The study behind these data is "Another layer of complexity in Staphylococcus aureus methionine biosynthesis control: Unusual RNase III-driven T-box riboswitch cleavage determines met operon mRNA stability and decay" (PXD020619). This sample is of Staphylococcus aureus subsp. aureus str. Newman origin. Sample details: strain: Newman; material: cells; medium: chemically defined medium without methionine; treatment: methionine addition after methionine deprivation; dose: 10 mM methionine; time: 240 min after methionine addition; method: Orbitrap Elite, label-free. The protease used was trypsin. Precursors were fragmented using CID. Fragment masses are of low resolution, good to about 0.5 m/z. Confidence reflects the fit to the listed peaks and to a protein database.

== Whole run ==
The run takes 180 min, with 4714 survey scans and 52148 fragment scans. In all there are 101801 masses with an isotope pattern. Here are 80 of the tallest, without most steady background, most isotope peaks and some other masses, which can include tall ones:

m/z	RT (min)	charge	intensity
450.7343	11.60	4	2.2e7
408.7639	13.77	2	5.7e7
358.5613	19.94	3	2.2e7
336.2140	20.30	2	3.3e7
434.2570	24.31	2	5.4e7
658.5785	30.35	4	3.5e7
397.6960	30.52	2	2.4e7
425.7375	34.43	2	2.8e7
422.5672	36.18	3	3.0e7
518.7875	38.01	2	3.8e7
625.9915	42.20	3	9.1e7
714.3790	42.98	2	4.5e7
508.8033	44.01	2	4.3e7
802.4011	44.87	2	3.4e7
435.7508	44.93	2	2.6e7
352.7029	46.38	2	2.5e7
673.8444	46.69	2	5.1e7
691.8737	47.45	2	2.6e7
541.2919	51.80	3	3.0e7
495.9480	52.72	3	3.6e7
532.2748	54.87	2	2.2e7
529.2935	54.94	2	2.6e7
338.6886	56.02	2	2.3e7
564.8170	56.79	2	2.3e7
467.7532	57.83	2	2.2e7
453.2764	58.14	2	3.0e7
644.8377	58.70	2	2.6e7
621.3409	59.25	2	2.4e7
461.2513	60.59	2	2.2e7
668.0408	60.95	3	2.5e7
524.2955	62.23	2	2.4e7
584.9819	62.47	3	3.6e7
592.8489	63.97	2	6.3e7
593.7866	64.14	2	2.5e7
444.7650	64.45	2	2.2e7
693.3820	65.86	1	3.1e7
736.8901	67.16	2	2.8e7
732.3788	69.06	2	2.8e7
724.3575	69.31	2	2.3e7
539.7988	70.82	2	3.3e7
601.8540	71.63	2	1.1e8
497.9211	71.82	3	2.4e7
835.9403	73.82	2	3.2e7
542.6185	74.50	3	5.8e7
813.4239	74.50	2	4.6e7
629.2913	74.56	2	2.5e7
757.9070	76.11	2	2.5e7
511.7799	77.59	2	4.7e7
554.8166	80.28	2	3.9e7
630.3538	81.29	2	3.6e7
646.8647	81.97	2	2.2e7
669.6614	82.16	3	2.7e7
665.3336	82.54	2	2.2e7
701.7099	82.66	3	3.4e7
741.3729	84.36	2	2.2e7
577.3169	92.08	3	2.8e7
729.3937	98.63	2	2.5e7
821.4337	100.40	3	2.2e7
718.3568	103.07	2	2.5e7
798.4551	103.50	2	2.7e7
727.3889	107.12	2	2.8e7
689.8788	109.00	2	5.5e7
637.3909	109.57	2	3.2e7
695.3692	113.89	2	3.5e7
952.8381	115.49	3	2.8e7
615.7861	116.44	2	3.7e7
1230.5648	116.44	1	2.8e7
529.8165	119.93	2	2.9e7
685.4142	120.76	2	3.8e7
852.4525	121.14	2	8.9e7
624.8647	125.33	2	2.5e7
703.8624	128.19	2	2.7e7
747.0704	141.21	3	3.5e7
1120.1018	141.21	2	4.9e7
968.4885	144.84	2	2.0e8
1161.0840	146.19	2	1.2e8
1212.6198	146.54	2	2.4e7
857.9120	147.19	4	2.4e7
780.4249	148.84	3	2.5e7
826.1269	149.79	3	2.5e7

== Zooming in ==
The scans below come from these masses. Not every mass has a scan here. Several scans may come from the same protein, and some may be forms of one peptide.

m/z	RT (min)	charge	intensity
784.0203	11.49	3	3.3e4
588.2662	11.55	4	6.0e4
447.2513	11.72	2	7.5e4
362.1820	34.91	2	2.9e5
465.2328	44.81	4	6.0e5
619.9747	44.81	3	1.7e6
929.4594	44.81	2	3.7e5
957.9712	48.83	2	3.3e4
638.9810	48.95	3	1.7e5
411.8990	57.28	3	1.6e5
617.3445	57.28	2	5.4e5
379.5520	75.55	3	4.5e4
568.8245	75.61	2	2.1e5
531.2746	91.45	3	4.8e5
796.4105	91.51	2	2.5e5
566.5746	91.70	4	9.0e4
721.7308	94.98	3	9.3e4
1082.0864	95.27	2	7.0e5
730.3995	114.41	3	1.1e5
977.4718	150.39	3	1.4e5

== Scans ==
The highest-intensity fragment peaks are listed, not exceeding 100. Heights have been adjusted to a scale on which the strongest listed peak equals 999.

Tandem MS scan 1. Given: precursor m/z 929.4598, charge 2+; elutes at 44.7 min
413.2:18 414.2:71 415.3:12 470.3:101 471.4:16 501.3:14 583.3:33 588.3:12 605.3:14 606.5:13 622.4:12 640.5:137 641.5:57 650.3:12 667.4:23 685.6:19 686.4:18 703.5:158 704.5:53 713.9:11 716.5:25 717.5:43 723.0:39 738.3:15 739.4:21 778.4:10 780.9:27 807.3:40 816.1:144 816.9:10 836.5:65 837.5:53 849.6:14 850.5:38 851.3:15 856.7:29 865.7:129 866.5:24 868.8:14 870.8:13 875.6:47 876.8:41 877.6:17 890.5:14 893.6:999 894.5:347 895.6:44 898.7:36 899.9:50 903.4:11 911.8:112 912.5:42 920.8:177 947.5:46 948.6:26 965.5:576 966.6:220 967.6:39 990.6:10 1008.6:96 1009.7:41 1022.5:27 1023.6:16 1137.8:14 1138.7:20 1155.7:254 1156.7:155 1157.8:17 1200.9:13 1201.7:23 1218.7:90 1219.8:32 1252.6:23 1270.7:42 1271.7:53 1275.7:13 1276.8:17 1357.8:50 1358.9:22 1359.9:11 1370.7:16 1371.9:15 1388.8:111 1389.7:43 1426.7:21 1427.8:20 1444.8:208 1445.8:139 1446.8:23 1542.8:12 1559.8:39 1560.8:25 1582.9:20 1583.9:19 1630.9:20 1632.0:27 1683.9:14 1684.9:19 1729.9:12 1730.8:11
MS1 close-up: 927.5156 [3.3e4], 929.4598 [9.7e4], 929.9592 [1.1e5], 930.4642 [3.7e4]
Annotation: y4 (470.3), y5 (583.3), y6 (640.5), y8 (836.5), y9 (893.6), y10 (1008.6), y11 (1155.7), y12 (1270.7), y13 (1357.8), y14 (1444.8), y14 2+ (723.0), y15 (1559.8), y16 (1630.9), y16 2+ (816.1), y17 2+ (865.7), b4 (414.2), b7 (703.5), b8 (850.5), b9 (965.5), b10 (1022.5), b12 (1218.7), b13 (1275.7), b14 (1388.8), b16 (1582.9), b17 (1683.9), y9-H2O (875.6), y11-NH3 (1138.7), y12-H2O (1252.6), y14-H2O (1426.7), b9-H2O (947.5), b12-NH3 (1201.7), precursor-H2O 2+ (920.8), b4 M+1 (415.3), y4 M+1 (471.4), y6 M+1 (641.5), b7 M+1 (704.5), b8 M+1 (851.3), y9 M+1 (894.5), b9 M+1 (966.6), y10 M+1 (1009.7), b10 M+1 (1023.6), y11 M+1 (1156.7), b12 M+1 (1219.8), y13 M+1 (1358.9), b14 M+1 (1389.7), y15 M+1 (1560.8), b16 M+1 (1583.9)
Interpretation: KVADSSDFDGPVGIGHTR
Probability correct: 0.99

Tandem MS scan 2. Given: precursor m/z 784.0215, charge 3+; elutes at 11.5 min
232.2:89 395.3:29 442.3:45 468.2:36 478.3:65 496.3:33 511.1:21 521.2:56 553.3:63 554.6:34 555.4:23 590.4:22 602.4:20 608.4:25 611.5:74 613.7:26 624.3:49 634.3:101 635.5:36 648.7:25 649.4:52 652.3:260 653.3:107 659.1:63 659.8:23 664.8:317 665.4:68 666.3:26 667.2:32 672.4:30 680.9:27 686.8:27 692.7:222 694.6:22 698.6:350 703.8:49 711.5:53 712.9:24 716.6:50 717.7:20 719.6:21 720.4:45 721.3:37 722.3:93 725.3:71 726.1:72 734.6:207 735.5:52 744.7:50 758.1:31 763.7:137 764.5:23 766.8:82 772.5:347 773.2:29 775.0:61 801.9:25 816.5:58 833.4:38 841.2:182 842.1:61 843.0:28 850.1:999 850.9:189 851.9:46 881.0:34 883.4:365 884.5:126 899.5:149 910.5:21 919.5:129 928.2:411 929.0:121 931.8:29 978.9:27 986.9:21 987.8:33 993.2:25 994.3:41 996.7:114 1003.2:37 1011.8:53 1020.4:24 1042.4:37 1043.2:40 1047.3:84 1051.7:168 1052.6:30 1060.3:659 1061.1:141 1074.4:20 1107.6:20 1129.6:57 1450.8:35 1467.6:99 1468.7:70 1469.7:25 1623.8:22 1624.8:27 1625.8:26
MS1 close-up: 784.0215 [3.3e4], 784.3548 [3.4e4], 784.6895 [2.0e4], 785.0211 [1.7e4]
Annotation: y2 (232.2), y5 (521.2), y6 (649.4), y8 (883.4), y9 (1020.4), y10 (1107.6), y11 2+ (611.5), y15 2+ (850.1), y16 2+ (899.5), y17 2+ (928.2), y18 2+ (996.7), y18 3+ (664.8), y19 2+ (1047.3), y19 3+ (698.6), y20 3+ (722.3), b4 (496.3), b5 (553.3), b6 (652.3), b10 (1129.6), b13 (1467.6), b13 2+ (734.6), b19 2+ (1060.3), b4-H2O (478.3), b6-H2O (634.3), y19-H2O 3+ or y19-NH3 3+ (692.7), y15-H2O 2+ or y15-NH3 2+ (841.2), b6-H2O M+1 (635.5), b6 M+1 (653.3), y8 M+1 (884.5), b13 M+1 (1468.7)
Interpretation: WATHGVPNHENSHPHQSSN[+0.9840]GR
Probability correct: 0.98

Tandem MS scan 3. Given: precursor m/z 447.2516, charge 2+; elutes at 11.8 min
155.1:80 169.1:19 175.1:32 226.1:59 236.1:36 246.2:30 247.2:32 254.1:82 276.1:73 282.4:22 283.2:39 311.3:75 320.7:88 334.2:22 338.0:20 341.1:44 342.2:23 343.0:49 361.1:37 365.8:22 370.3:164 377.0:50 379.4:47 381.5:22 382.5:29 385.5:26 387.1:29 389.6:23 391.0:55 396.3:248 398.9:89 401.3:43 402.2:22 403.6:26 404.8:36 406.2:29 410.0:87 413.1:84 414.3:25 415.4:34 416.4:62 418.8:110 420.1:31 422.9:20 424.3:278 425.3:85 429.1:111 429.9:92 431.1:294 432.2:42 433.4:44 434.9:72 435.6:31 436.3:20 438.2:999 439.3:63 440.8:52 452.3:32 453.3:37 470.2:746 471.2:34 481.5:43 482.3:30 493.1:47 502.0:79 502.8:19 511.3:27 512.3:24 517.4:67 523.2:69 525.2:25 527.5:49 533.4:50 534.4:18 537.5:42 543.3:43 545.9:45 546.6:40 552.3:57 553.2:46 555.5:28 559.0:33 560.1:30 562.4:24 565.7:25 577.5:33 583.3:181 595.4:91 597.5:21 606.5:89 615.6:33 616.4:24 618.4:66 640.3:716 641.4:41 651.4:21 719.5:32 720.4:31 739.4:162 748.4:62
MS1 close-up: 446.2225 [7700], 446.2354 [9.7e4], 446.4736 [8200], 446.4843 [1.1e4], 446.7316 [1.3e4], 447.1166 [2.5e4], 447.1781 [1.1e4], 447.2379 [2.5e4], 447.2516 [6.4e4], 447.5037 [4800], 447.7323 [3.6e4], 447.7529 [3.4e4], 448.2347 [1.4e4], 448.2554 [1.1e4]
Compared with scan 1, this peptide measures about 964.42 Da lighter. Shared peaks include scan 1's y4, y5 and y6. Moved by the same mass: scan 1's b12 to 254.1 (b3 here), b13 to 311.3 (b4 here), b14 to 424.3 (b5 here), b16 to 618.4 (b7 here), b17 to 719.5 (b8 here).
Annotation: y1 (175.1), y2 (276.1), y3 (413.1), y4 (470.2), y5 (583.3), y6 (640.3), y6 2+ (320.7), y7 (739.4), y7 2+ (370.3), y8 2+ (418.8), b2 (155.1), b3 (254.1), b4 (311.3), b5 (424.3), b7 (618.4), b8 (719.5), y8-H2O 2+ (410.0), b5-H2O (406.2), a5 or y3-NH3 (396.3), precursor-H2O 2+ (438.2), y3 M+1 (414.3), b5 M+1 (425.3), y4 M+1 (471.2), y6 M+1 (641.4)
Interpretation: GPVGIGHTR
Probability correct: 0.99

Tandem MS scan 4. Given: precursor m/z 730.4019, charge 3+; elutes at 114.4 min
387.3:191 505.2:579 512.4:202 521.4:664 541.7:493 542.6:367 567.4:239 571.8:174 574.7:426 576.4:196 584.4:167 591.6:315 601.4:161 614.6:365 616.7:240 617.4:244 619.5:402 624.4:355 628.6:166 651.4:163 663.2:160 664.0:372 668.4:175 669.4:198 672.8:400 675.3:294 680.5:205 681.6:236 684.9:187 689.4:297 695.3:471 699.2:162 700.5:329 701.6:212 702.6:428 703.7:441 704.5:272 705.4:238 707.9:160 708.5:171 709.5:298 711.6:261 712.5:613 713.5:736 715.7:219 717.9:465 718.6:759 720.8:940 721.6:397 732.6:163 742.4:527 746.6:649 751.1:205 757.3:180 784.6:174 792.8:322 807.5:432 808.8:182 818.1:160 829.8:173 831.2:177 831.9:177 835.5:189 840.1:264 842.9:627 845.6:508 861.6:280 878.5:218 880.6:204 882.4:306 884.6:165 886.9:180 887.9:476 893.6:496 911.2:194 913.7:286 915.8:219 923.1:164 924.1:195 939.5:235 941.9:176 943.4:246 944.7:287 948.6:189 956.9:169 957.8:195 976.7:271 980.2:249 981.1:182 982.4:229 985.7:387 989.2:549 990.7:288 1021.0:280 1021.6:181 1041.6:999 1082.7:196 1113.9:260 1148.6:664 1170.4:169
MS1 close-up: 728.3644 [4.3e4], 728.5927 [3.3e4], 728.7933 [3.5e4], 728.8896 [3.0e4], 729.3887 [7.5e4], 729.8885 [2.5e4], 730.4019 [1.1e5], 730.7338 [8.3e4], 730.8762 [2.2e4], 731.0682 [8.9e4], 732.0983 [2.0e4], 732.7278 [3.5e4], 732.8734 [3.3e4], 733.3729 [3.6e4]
Annotation: y4 (505.2), y5 (576.4), y6 (689.4), y7 (746.6), y8 (845.6), y9 (944.7), y10 (1041.6), y10 2+ (521.4), y11 2+ (571.8), b6 (619.5), b7 (732.6), b8 (861.6), b9 (990.7), b11 (1148.6), b11 2+ (574.7), b13 2+ (672.8), b15 2+ (751.1), b16 2+ (807.5), b18 2+ (893.6), b19 2+ (957.8), y16 2+ or b17 2+ (842.9)
Interpretation: [+26.0157]-HGTIALIEEGTPVVGLATQEK
Probability correct: 0.65

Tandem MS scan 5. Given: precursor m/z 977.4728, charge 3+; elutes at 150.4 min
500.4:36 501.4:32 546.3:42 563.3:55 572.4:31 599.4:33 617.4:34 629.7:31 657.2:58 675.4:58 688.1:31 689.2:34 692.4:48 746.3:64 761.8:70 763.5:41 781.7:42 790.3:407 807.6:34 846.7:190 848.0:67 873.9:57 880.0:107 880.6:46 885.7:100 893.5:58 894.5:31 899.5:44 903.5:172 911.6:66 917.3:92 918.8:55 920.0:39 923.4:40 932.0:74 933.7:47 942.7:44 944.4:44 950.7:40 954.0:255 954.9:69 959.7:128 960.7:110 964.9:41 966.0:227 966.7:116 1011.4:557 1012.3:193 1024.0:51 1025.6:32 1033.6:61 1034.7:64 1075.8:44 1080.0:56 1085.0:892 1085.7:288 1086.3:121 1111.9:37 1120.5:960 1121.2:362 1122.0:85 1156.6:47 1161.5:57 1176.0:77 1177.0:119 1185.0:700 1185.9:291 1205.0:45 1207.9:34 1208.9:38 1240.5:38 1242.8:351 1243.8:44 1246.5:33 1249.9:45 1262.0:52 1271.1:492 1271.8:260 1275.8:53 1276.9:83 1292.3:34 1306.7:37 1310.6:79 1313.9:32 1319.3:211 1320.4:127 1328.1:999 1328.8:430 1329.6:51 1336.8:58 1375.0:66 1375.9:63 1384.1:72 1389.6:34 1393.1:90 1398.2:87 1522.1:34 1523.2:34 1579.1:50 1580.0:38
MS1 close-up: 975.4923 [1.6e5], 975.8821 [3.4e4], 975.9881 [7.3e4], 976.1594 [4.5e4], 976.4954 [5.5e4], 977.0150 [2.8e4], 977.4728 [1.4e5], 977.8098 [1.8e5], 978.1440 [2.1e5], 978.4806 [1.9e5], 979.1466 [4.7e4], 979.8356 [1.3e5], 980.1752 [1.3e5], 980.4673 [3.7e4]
Annotation: y9 (1033.6), y15 2+ (846.7), y17 2+ (954.0), y18 2+ (1011.4), y19 2+ (1085.0), y20 2+ (1120.5), y21 2+ (1185.0), y23 2+ (1271.1), y24 2+ (1328.1), y24 3+ (885.7), b5 (563.3), b25 2+ (1393.1), y14 2+ or y21 3+ (790.3)
Interpretation: FENGDEAFDTLLGFVELDHIYSSALK
Probability correct: 0.99

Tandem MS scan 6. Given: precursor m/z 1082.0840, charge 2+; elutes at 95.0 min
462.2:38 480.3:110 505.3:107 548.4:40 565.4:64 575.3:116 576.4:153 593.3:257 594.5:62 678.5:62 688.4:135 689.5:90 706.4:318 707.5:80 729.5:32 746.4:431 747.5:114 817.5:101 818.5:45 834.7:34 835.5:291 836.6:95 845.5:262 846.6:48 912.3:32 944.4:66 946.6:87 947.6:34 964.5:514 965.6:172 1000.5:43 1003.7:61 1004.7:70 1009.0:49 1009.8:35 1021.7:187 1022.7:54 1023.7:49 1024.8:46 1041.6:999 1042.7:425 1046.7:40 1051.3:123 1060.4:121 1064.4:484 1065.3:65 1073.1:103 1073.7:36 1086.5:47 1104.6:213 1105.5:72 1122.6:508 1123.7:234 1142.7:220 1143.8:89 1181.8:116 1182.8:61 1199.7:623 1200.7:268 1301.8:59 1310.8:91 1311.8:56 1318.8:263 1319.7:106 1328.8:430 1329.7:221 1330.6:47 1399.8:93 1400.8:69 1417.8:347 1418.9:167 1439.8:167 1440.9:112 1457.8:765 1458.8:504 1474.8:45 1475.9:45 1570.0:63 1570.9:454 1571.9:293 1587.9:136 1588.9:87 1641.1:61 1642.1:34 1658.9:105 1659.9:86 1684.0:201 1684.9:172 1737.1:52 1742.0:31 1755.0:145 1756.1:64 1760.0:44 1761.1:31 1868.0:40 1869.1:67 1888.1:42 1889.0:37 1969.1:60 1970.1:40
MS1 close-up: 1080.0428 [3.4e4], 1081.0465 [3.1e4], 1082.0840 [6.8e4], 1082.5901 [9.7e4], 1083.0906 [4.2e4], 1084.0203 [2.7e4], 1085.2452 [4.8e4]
Annotation: y4 (505.3), y5 (576.4), y6 (689.5), y7 (746.4), y8 (845.5), y10 (1041.6), y11 (1142.7), y12 (1199.7), y13 (1328.8), y14 (1457.8), y15 (1570.9), y16 (1684.0), y17 (1755.0), y18 (1868.0), y19 (1969.1), b5 (480.3), b6 (593.3), b7 (706.4), b8 (835.5), b9 (964.5), b10 (1021.7), b11 (1122.6), b13 (1318.8), b14 (1417.8), b15 (1474.8), b16 (1587.9), b17 (1658.9), b18 (1760.0), b19 (1888.1), y12-H2O (1181.8), y14-H2O (1439.8), y17-H2O (1737.1), b5-H2O (462.2), b6-H2O (575.3), b7-H2O (688.4), b8-H2O (817.5), b9-H2O (946.6), b11-H2O (1104.6), b14-H2O (1399.8), b16-H2O (1570.0), b18-H2O (1742.0), a6 (565.4), a7 (678.5), precursor-H2O 2+ (1073.1), b6 M+1 (594.5), b7 M+1 (707.5), y7 M+1 (747.5), b8 M+1 (836.6), y8 M+1 (846.6), b9 M+1 (965.6), b10 M+1 (1022.7), y10 M+1 (1042.7), b11-H2O M+1 (1105.5), b11 M+1 (1123.7), y11 M+1 (1143.8), y12-H2O M+1 (1182.8), y12 M+1 (1200.7), b13 M+1 (1319.7), y13 M+1 (1329.7), b14-H2O M+1 (1400.8), b14 M+1 (1418.9), y14-H2O M+1 (1440.9), y14 M+1 (1458.8), b15 M+1 (1475.9), y15 M+1 (1571.9), b16 M+1 (1588.9), b17 M+1 (1659.9), y16 M+1 (1684.9), y17 M+1 (1756.1), b18 M+1 (1761.1), b19 M+1 (1889.0), y19 M+1 (1970.1)
Interpretation: HGTIALIEEGTPVVGLATQEK
Probability correct: 0.99

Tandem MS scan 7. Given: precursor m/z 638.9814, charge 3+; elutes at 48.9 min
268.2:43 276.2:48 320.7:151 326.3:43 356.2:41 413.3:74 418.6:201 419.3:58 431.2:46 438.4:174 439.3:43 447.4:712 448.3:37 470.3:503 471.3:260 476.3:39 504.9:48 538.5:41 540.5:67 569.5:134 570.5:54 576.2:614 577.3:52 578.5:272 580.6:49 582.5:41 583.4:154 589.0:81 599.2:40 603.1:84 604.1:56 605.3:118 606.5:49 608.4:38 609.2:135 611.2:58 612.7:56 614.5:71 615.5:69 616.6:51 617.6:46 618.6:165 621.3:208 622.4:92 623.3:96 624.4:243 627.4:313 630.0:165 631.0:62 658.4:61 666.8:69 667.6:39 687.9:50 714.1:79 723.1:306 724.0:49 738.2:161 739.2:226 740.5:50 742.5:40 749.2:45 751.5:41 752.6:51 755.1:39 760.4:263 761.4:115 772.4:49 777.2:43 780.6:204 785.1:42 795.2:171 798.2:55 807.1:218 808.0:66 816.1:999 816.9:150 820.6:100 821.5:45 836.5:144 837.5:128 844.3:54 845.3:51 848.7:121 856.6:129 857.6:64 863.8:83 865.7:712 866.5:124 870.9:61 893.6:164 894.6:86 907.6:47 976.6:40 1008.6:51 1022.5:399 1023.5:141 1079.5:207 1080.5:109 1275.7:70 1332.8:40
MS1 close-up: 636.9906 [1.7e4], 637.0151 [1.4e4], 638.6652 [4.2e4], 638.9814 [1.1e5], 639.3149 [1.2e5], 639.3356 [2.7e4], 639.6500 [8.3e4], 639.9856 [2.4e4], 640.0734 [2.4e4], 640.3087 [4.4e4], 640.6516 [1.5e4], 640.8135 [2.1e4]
Against scan 1, this peptide measures about 57.02 Da heavier. The peaks in common include that scan's y4, y5, y8, y9, y10, y14 2+, y16 2+ and y17 2+. Shifted by that mass: scan 1's b7 to 760.4, b8 to 907.6, b9 to 1022.5, b10 to 1079.5, b12 to 1275.7.
Annotation: y2 (276.2), y3 (413.3), y4 (470.3), y5 (583.4), y6 2+ (320.7), y8 (836.5), y9 (893.6), y9 2+ (447.4), y10 (1008.6), y10 2+ (504.9), y11 2+ (578.5), y14 2+ (723.1), y15 2+ (780.6), y16 2+ (816.1), y17 2+ (865.7), b3 (356.2), b7 (760.4), b8 (907.6), b9 (1022.5), b10 (1079.5), b11 2+ (589.0), b12 (1275.7), b13 (1332.8), b13 2+ (666.8), b16 2+ (820.6), b17 2+ (870.9), y6-NH3 (623.3), y9-H2O 2+ (438.4), y11-H2O 2+ (569.5), y16-H2O 2+ (807.1), y17-H2O 2+ (856.6), b2-NH3 (268.2), b6-H2O (627.4), b7-H2O (742.5), b7 M+1 (761.4), y9 M+1 (894.6), b9 M+1 (1023.5), b10 M+1 (1080.5)
Interpretation: [+57.0215]-KVADSSDFDGPVGIGHTR
Probability correct: 0.50
Other candidates: K[+57.0215]VADSSDFDGPVGIGHTR (0.35)
The peaks do not settle the modification site.

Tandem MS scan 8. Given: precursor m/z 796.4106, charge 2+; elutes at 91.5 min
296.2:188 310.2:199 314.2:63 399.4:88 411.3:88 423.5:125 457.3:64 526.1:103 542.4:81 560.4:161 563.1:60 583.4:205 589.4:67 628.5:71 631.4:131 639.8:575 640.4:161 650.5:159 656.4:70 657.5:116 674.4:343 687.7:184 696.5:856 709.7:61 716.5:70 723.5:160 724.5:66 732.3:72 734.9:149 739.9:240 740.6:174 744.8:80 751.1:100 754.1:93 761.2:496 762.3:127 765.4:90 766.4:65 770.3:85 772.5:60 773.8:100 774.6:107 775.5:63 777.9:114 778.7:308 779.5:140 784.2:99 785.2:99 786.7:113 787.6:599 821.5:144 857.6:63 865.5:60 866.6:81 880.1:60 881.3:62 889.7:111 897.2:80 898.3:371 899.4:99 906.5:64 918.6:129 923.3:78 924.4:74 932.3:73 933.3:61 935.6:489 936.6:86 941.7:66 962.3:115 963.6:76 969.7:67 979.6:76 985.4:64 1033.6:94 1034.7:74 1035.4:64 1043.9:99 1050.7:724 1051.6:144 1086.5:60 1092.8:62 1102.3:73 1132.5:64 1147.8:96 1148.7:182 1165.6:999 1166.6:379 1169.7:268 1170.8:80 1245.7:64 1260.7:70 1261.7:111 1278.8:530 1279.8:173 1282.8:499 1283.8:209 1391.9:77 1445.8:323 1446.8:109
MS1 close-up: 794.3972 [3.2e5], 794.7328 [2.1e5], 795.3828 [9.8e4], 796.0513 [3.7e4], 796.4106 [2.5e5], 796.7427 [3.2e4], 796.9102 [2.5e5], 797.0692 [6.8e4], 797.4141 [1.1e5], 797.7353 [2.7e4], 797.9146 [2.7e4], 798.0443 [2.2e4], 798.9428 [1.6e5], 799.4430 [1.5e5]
Annotation: y2 (310.2), y3 (423.5), y4 (560.4), y5 (674.4), y6 (821.5), y6 2+ (411.3), y7 (935.6), y8 (1050.7), y8 2+ (526.1), y9 (1165.6), y9 2+ (583.4), y10 (1278.8), y10 2+ (639.8), y11 (1391.9), y11 2+ (696.5), y12 2+ (739.9), b3 (314.2), b5 (542.4), b6 (657.5), b8 (918.6), b10 (1169.7), b11 (1282.8), b12 (1445.8), b12 2+ (723.5), y5-H2O (656.4), y8-NH3 (1033.6), y10-H2O (1260.7), y10-NH3 (1261.7), b3-H2O (296.2), a4 (399.4), precursor-H2O 2+ (787.6), y7 M+1 (936.6), y8-NH3 M+1 (1034.7), y8 M+1 (1051.6), y9 M+1 (1166.6), b10 M+1 (1170.8), y10 M+1 (1279.8), b11 M+1 (1283.8), b12 M+1 (1446.8)
Interpretation: LSILDDNFNHIYK
Probability correct: 0.99

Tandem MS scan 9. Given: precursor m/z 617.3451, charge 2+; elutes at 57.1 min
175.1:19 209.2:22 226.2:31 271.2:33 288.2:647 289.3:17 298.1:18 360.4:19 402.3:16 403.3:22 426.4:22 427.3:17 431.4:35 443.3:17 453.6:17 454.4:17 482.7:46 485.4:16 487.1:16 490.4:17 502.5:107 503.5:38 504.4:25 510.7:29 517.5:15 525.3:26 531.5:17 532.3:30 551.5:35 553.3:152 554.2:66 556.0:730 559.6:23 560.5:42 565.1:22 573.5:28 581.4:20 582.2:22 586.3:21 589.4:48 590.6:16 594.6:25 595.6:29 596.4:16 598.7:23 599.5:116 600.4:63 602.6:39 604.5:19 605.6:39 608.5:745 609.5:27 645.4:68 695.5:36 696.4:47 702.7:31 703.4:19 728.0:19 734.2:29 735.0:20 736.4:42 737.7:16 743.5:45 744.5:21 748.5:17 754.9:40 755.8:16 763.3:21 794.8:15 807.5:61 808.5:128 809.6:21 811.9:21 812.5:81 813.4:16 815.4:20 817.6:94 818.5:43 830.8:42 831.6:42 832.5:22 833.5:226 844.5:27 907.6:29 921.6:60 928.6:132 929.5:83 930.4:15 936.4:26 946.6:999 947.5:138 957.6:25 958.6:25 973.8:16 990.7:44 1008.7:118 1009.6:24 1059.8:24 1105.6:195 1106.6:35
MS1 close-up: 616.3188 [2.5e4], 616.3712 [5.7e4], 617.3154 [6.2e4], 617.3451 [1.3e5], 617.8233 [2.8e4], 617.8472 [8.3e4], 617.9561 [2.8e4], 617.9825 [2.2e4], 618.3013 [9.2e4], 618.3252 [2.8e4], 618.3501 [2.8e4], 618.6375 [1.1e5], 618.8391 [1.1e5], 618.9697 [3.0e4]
Annotation: y2 (288.2), y3 (403.3), y4 (532.3), y5 (645.4), y6 (808.5), y7 (921.6), y8 (1008.7), y9 (1105.6), y9 2+ (553.3), b2 (226.2), b4 (426.4), b5 (589.4), b8 (946.6), y2-NH3 (271.2), b2-NH3 (209.2), b8-H2O (928.6), precursor-H2O 2+ (608.5), b5 M+1 (590.6), y6 M+1 (809.6), b8 M+1 (947.5), y8 M+1 (1009.6), y9 M+1 (1106.6)
Interpretation: KPSLYLEDLR
Probability correct: 0.99

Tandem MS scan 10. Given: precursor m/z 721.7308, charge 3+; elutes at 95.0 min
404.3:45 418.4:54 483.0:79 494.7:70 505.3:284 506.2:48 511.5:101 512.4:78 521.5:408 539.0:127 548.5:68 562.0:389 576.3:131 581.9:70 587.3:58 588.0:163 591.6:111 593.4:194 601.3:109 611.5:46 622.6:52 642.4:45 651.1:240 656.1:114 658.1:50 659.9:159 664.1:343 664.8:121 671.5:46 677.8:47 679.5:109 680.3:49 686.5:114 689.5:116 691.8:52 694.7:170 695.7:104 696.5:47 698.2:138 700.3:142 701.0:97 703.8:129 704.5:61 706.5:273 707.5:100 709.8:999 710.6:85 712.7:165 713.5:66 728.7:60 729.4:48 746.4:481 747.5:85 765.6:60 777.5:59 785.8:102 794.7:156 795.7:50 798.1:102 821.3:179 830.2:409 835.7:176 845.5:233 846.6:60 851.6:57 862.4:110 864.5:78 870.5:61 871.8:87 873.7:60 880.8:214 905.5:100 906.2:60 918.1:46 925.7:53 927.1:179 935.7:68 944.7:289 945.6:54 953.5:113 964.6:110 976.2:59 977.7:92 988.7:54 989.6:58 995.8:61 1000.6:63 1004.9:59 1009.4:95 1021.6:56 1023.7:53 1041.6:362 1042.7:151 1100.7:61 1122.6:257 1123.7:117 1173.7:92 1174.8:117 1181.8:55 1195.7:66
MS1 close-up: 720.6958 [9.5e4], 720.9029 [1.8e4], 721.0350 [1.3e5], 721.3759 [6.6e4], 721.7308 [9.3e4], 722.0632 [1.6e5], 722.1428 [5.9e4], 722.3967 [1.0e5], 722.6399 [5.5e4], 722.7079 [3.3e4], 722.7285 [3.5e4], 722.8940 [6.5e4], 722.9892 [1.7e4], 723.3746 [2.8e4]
The same neutral mass as scan 6, at another charge and at about the same time. Shared peaks include scan 6's b10, b11, y4, y5, y6, y7, y8 and y10.
Annotation: y3 (404.3), y4 (505.3), y5 (576.3), y6 (689.5), y7 (746.4), y8 (845.5), y10 (1041.6), y10 2+ (521.5), b6 (593.4), b7 (706.5), b9 (964.6), b10 (1021.6), b10 2+ (511.5), b11 (1122.6), b11 2+ (562.0), b13 2+ (659.9), b14 2+ (709.8), b16 2+ (794.7), b17 2+ (830.2), b18 2+ (880.8), b20 2+ (1009.4), y9 or b19 2+ (944.7), y4 M+1 (506.2), b7 M+1 (707.5), y7 M+1 (747.5), y8 M+1 (846.6), y10 M+1 (1042.7), b11 M+1 (1123.7)
Interpretation: HGTIALIEEGTPVVGLATQEK
Probability correct: 0.90

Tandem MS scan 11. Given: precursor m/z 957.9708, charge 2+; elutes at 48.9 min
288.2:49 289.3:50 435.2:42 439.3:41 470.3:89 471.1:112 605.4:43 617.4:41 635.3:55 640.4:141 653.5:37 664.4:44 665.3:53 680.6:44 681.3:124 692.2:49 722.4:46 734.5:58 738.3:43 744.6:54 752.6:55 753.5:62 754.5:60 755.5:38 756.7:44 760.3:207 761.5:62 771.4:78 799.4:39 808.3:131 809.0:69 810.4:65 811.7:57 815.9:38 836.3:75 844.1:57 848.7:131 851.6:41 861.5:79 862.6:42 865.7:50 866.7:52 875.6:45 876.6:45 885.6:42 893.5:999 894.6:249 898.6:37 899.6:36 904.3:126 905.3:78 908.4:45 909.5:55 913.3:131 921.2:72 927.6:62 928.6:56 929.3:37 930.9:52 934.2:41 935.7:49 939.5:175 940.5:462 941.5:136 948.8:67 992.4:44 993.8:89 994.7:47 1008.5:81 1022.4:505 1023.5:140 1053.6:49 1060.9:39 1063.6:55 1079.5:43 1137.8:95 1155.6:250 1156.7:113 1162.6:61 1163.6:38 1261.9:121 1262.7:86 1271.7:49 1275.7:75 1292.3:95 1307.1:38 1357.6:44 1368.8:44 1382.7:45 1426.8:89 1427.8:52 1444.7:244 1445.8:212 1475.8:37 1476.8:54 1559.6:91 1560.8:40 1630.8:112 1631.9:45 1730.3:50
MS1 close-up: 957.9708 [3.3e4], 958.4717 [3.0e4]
Compared with scan 1, this peptide measures about 57.02 Da heavier. Shared peaks include scan 1's y9, y10, y11, y13, y14, y15, y16 and y16 2+. Shifted by that mass: that scan's b4 to 471.1, b7 to 760.3, b9 to 1022.4, b10 to 1079.5, b12 to 1275.7.
Annotation: y4 (470.3), y6 (640.4), y9 (893.5), y10 (1008.5), y11 (1155.6), y13 (1357.6), y14 (1444.7), y15 (1559.6), y16 (1630.8), y16 2+ (815.9), b4 (471.1), b7 (760.3), b9 (1022.4), b10 (1079.5), b12 (1275.7), y7-NH3 (722.4), y9-H2O (875.6), a6 (617.4), b7 M+1 (761.5), y9 M+1 (894.6), b9 M+1 (1023.5), y11 M+1 (1156.7), y15 M+1 (1560.8), y16 M+1 (1631.9)
Interpretation: K[+57.0215]VADSSDFDGPVGIGHTR
Probability correct: 0.65
Other candidates: [+57.0215]-KVADSSDFDGPVGIGHTR (0.20)
The peaks do not settle the modification site.

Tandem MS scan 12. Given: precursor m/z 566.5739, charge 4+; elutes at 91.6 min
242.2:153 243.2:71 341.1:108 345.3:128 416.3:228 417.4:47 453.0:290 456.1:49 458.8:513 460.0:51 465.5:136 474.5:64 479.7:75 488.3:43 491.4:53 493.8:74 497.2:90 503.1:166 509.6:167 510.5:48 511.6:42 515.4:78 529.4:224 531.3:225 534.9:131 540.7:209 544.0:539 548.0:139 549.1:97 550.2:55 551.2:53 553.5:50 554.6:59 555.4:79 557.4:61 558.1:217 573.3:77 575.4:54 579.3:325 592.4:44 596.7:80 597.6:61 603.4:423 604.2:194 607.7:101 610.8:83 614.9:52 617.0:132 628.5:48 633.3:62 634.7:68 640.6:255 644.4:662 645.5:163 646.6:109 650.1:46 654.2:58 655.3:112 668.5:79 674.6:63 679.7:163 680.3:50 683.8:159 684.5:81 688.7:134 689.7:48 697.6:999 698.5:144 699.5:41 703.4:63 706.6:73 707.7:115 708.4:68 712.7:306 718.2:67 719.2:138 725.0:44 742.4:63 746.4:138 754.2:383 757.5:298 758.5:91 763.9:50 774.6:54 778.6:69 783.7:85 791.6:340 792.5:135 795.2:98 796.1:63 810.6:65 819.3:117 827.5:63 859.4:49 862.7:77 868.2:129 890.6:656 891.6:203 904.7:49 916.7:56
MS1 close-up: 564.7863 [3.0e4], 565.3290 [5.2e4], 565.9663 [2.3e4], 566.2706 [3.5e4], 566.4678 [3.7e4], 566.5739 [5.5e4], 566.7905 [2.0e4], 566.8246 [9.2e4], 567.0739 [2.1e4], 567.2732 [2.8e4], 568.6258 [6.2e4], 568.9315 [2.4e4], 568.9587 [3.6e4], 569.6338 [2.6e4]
Annotation: y3 (345.3), y4 (416.3), y5 (529.4), y6 (644.4), y7 (757.5), y12 2+ (668.5), y13 2+ (719.2), y14 2+ (783.7), y15 2+ (819.3), y20 3+ (712.7), b8 (827.5), b13 2+ (697.6), b14 2+ (754.2), b16 2+ (868.2), b16 3+ (579.3), y4 M+1 (417.4), y6 M+1 (645.5), y7 M+1 (758.5)
Interpretation: KGLQISAETAKEHILDIAGIR
Probability correct: 0.99

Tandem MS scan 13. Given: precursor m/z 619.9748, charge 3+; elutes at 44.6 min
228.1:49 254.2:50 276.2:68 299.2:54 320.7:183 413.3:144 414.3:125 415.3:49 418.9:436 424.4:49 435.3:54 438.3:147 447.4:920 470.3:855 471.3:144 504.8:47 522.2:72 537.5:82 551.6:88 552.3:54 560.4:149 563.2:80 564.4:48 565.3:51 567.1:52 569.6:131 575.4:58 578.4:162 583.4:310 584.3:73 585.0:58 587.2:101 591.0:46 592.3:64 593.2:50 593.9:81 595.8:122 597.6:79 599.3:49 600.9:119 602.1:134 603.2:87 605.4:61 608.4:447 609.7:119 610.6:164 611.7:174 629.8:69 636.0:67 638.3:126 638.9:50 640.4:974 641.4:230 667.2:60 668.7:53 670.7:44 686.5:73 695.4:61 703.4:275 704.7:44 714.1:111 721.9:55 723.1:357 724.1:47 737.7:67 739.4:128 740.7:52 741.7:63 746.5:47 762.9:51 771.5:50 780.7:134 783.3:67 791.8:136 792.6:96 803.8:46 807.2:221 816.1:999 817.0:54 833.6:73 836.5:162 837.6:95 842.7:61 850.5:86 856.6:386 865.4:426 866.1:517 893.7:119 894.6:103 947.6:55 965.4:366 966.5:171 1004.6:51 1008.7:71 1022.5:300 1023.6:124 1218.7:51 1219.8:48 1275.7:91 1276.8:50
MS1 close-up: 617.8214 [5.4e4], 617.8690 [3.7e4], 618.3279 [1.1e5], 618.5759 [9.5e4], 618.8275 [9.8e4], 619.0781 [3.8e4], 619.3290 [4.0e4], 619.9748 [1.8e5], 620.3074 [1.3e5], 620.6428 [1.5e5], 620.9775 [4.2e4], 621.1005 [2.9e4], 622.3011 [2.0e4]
Same neutral mass as scan 1, at another charge and at about the same time. Shared peaks include scan 1's y5, y6, y8, y9, y10, y14 2+, y16 2+ and y17 2+.
Annotation: y2 (276.2), y3 (413.3), y4 (470.3), y5 (583.4), y6 (640.4), y6 2+ (320.7), y7 (739.4), y8 (836.5), y8 2+ (418.9), y9 (893.7), y9 2+ (447.4), y10 (1008.7), y10 2+ (504.8), y11 2+ (578.4), y12 2+ (636.0), y14 2+ (723.1), y15 2+ (780.7), y16 2+ (816.1), y17 2+ (865.4), b3 (299.2), b7 (703.4), b8 (850.5), b9 (965.4), b10 (1022.5), b12 (1218.7), b12 2+ (609.7), b13 (1275.7), b13 2+ (638.3), b16 2+ (791.8), y9-H2O 2+ (438.3), y11-H2O 2+ (569.6), y14-H2O 2+ (714.1), y17-H2O 2+ (856.6), b12-H2O 2+ (600.9), b11 2+ or a6 (560.4), y4 M+1 (471.3), y5 M+1 (584.3), y6 M+1 (641.4), y8 M+1 (837.6), b9 M+1 (966.5), b10 M+1 (1023.6), b12 M+1 (1219.8), b13 M+1 (1276.8)
Interpretation: KVADSSDFDGPVGIGHTR
Probability correct: 0.99

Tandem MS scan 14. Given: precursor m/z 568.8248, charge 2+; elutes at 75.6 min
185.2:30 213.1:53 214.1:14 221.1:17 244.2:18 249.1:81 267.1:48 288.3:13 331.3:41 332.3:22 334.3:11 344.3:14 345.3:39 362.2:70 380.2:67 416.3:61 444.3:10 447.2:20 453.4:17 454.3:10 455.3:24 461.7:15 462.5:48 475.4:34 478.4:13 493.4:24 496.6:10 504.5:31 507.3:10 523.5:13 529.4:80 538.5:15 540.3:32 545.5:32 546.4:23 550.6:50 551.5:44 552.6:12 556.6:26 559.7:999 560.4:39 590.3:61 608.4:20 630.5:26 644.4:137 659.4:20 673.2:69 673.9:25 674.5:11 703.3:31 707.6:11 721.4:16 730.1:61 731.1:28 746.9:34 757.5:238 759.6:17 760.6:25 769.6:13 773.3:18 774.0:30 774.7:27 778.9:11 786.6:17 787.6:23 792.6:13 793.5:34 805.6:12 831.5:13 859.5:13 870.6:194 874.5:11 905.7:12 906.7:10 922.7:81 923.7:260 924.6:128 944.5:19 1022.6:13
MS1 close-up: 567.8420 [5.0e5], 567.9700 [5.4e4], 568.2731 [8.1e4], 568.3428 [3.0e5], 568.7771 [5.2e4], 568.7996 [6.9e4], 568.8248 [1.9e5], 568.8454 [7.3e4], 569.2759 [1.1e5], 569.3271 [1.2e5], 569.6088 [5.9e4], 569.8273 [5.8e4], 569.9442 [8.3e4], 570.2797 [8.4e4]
Relative to scan 12, this peptide measures about 1126.63 Da lighter. Shared peaks include scan 12's y3, y4, y5, y6 and y7.
Annotation: y3 (345.3), y4 (416.3), y5 (529.4), y6 (644.4), y7 (757.5), y8 (870.6), y9 2+ (504.5), b2 (267.1), b3 (380.2), b4 (493.4), b2-H2O (249.1), b3-H2O (362.2), b4-H2O (475.4), b5-H2O (590.3), b6-H2O (703.3), precursor-H2O 2+ (559.7)
Interpretation: EHILDIAGIR
Probability correct: 0.99

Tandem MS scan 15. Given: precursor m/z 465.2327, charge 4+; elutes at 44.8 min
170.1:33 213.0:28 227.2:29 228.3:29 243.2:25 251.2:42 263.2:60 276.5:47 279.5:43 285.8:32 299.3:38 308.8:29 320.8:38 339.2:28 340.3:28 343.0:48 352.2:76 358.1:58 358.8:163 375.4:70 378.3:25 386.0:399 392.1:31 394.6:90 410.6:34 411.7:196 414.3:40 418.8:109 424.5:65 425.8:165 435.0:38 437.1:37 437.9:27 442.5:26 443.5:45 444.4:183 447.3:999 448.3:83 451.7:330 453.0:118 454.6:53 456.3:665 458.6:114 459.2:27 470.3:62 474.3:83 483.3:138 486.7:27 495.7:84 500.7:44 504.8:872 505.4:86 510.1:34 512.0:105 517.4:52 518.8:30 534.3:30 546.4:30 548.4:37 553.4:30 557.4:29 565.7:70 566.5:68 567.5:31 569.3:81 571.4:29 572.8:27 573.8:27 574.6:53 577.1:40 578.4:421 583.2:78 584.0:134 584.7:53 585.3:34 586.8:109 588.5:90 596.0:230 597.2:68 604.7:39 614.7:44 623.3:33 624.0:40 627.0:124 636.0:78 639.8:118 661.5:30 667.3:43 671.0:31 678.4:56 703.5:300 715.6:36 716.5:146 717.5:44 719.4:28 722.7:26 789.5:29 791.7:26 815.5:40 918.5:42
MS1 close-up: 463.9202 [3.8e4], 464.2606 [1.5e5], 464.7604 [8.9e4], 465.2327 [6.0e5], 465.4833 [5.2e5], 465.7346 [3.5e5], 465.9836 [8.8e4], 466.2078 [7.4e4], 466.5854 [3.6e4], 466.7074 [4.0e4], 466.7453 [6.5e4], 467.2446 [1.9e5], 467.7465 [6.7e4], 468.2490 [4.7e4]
The same neutral mass as scan 13, at another charge and at about the same time. The peaks in common include that scan's b3, b7, y4, y5, y9 2+, y10 2+ and y11 2+.
Annotation: y4 (470.3), y5 (583.2), y9 2+ (447.3), y10 2+ (504.8), y11 2+ (578.4), y11 3+ (386.0), b2 (228.3), b3 (299.3), b4 (414.3), b6 (588.5), b7 (703.5), b8 2+ (425.8), b10 2+ (512.0), y10-H2O 2+ (495.7), y11-H2O 2+ (569.3), y12-H2O 2+ (627.0), b9-H2O 2+ (474.3), b9 2+ or b5-H2O (483.3)
Interpretation: KVADSSDFDGPVGIGHTR
Probability correct: 0.99

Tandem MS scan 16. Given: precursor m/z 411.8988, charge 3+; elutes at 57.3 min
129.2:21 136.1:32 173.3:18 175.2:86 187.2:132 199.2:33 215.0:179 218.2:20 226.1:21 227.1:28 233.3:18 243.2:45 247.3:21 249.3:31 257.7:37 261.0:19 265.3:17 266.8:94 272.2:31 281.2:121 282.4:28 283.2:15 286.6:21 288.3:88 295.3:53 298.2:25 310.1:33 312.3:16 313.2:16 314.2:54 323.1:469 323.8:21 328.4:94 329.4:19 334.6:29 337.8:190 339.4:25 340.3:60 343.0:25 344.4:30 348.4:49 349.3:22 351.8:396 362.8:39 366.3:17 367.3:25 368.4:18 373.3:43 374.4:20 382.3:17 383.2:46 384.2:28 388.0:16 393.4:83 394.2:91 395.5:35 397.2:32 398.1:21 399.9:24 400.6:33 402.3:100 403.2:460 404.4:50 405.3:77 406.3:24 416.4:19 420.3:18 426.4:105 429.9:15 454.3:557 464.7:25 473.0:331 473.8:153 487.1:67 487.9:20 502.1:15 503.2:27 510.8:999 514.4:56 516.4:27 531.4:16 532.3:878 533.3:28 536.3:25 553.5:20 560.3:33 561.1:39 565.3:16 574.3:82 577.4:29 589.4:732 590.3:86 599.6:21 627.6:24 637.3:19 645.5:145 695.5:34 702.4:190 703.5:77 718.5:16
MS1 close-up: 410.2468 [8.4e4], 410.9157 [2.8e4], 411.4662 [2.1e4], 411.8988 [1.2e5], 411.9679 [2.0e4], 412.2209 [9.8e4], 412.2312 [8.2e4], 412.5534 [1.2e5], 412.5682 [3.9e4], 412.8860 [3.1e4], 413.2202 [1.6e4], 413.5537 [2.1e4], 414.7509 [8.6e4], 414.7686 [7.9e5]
The same neutral mass as scan 9, at another charge and at about the same time. Shared peaks include scan 9's b4, b5, y2, y3, y4 and y5.
Annotation: y1 (175.2), y2 (288.3), y3 (403.2), y4 (532.3), y4 2+ (266.8), y5 (645.5), y5 2+ (323.1), b4 (426.4), b5 (589.4), b6 (702.4), b6 2+ (351.8), b8 2+ (473.8), Imm-Y (136.1), y3 M+1 (404.4), y4 M+1 (533.3), b5 M+1 (590.3), b6 M+1 (703.5)
Interpretation: KPSLYLEDLR
Probability correct: 0.99

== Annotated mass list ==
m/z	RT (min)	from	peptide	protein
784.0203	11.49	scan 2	WATHGVPNHENSHPHQSSN[+0.9840]GR	glmS
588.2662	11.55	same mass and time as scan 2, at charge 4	WATHGVPNHENSHPHQSSN[+0.9840]GR	glmS
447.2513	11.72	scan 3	GPVGIGHTR	glmS
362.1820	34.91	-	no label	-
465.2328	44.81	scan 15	KVADSSDFDGPVGIGHTR	glmS
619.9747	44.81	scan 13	KVADSSDFDGPVGIGHTR	glmS
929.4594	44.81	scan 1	KVADSSDFDGPVGIGHTR	glmS
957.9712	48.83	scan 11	K[+57.0215]VADSSDFDGPVGIGHTR (site uncertain)	glmS
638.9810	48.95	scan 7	[+57.0215]-KVADSSDFDGPVGIGHTR (site uncertain)	glmS
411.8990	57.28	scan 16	KPSLYLEDLR	Uncharacterized protein (A0A0H3KAI5)
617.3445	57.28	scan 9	KPSLYLEDLR	Uncharacterized protein (A0A0H3KAI5)
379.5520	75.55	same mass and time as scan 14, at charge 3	EHILDIAGIR	Uncharacterized protein (A0A0H3KAI5)
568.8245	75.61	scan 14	EHILDIAGIR	Uncharacterized protein (A0A0H3KAI5)
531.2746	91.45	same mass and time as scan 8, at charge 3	LSILDDNFNHIYK	Uncharacterized protein (A0A0H3KAI5)
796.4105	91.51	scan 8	LSILDDNFNHIYK	Uncharacterized protein (A0A0H3KAI5)
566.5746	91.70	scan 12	KGLQISAETAKEHILDIAGIR	Uncharacterized protein (A0A0H3KAI5)
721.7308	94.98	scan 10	HGTIALIEEGTPVVGLATQEK	a variant or close relative of glmS
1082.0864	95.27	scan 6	HGTIALIEEGTPVVGLATQEK	a variant or close relative of glmS
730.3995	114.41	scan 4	[+26.0157]-HGTIALIEEGTPVVGLATQEK (uncertain)	a variant or close relative of glmS, if the peptide is right
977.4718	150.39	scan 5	FENGDEAFDTLLGFVELDHIYSSALK	Uncharacterized protein (A0A0H3KAI5)

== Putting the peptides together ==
- Scans 1, 2, 3, 6, 7, 10, 11, 13 and 15: 4 peptides of Glutamine--fructose-6-phosphate aminotransferase [isomerizing] (glmS, P64227) or of its close relatives. Scan 4 may belong here too.
- Scans 5, 8, 9, 12, 14 and 16: 5 peptides of Uncharacterized protein (NWMN_2405, A0A0H3KAI5). These scans cover residues 6-15, 25-50, 56-68 and 92-112 of its 230 residues.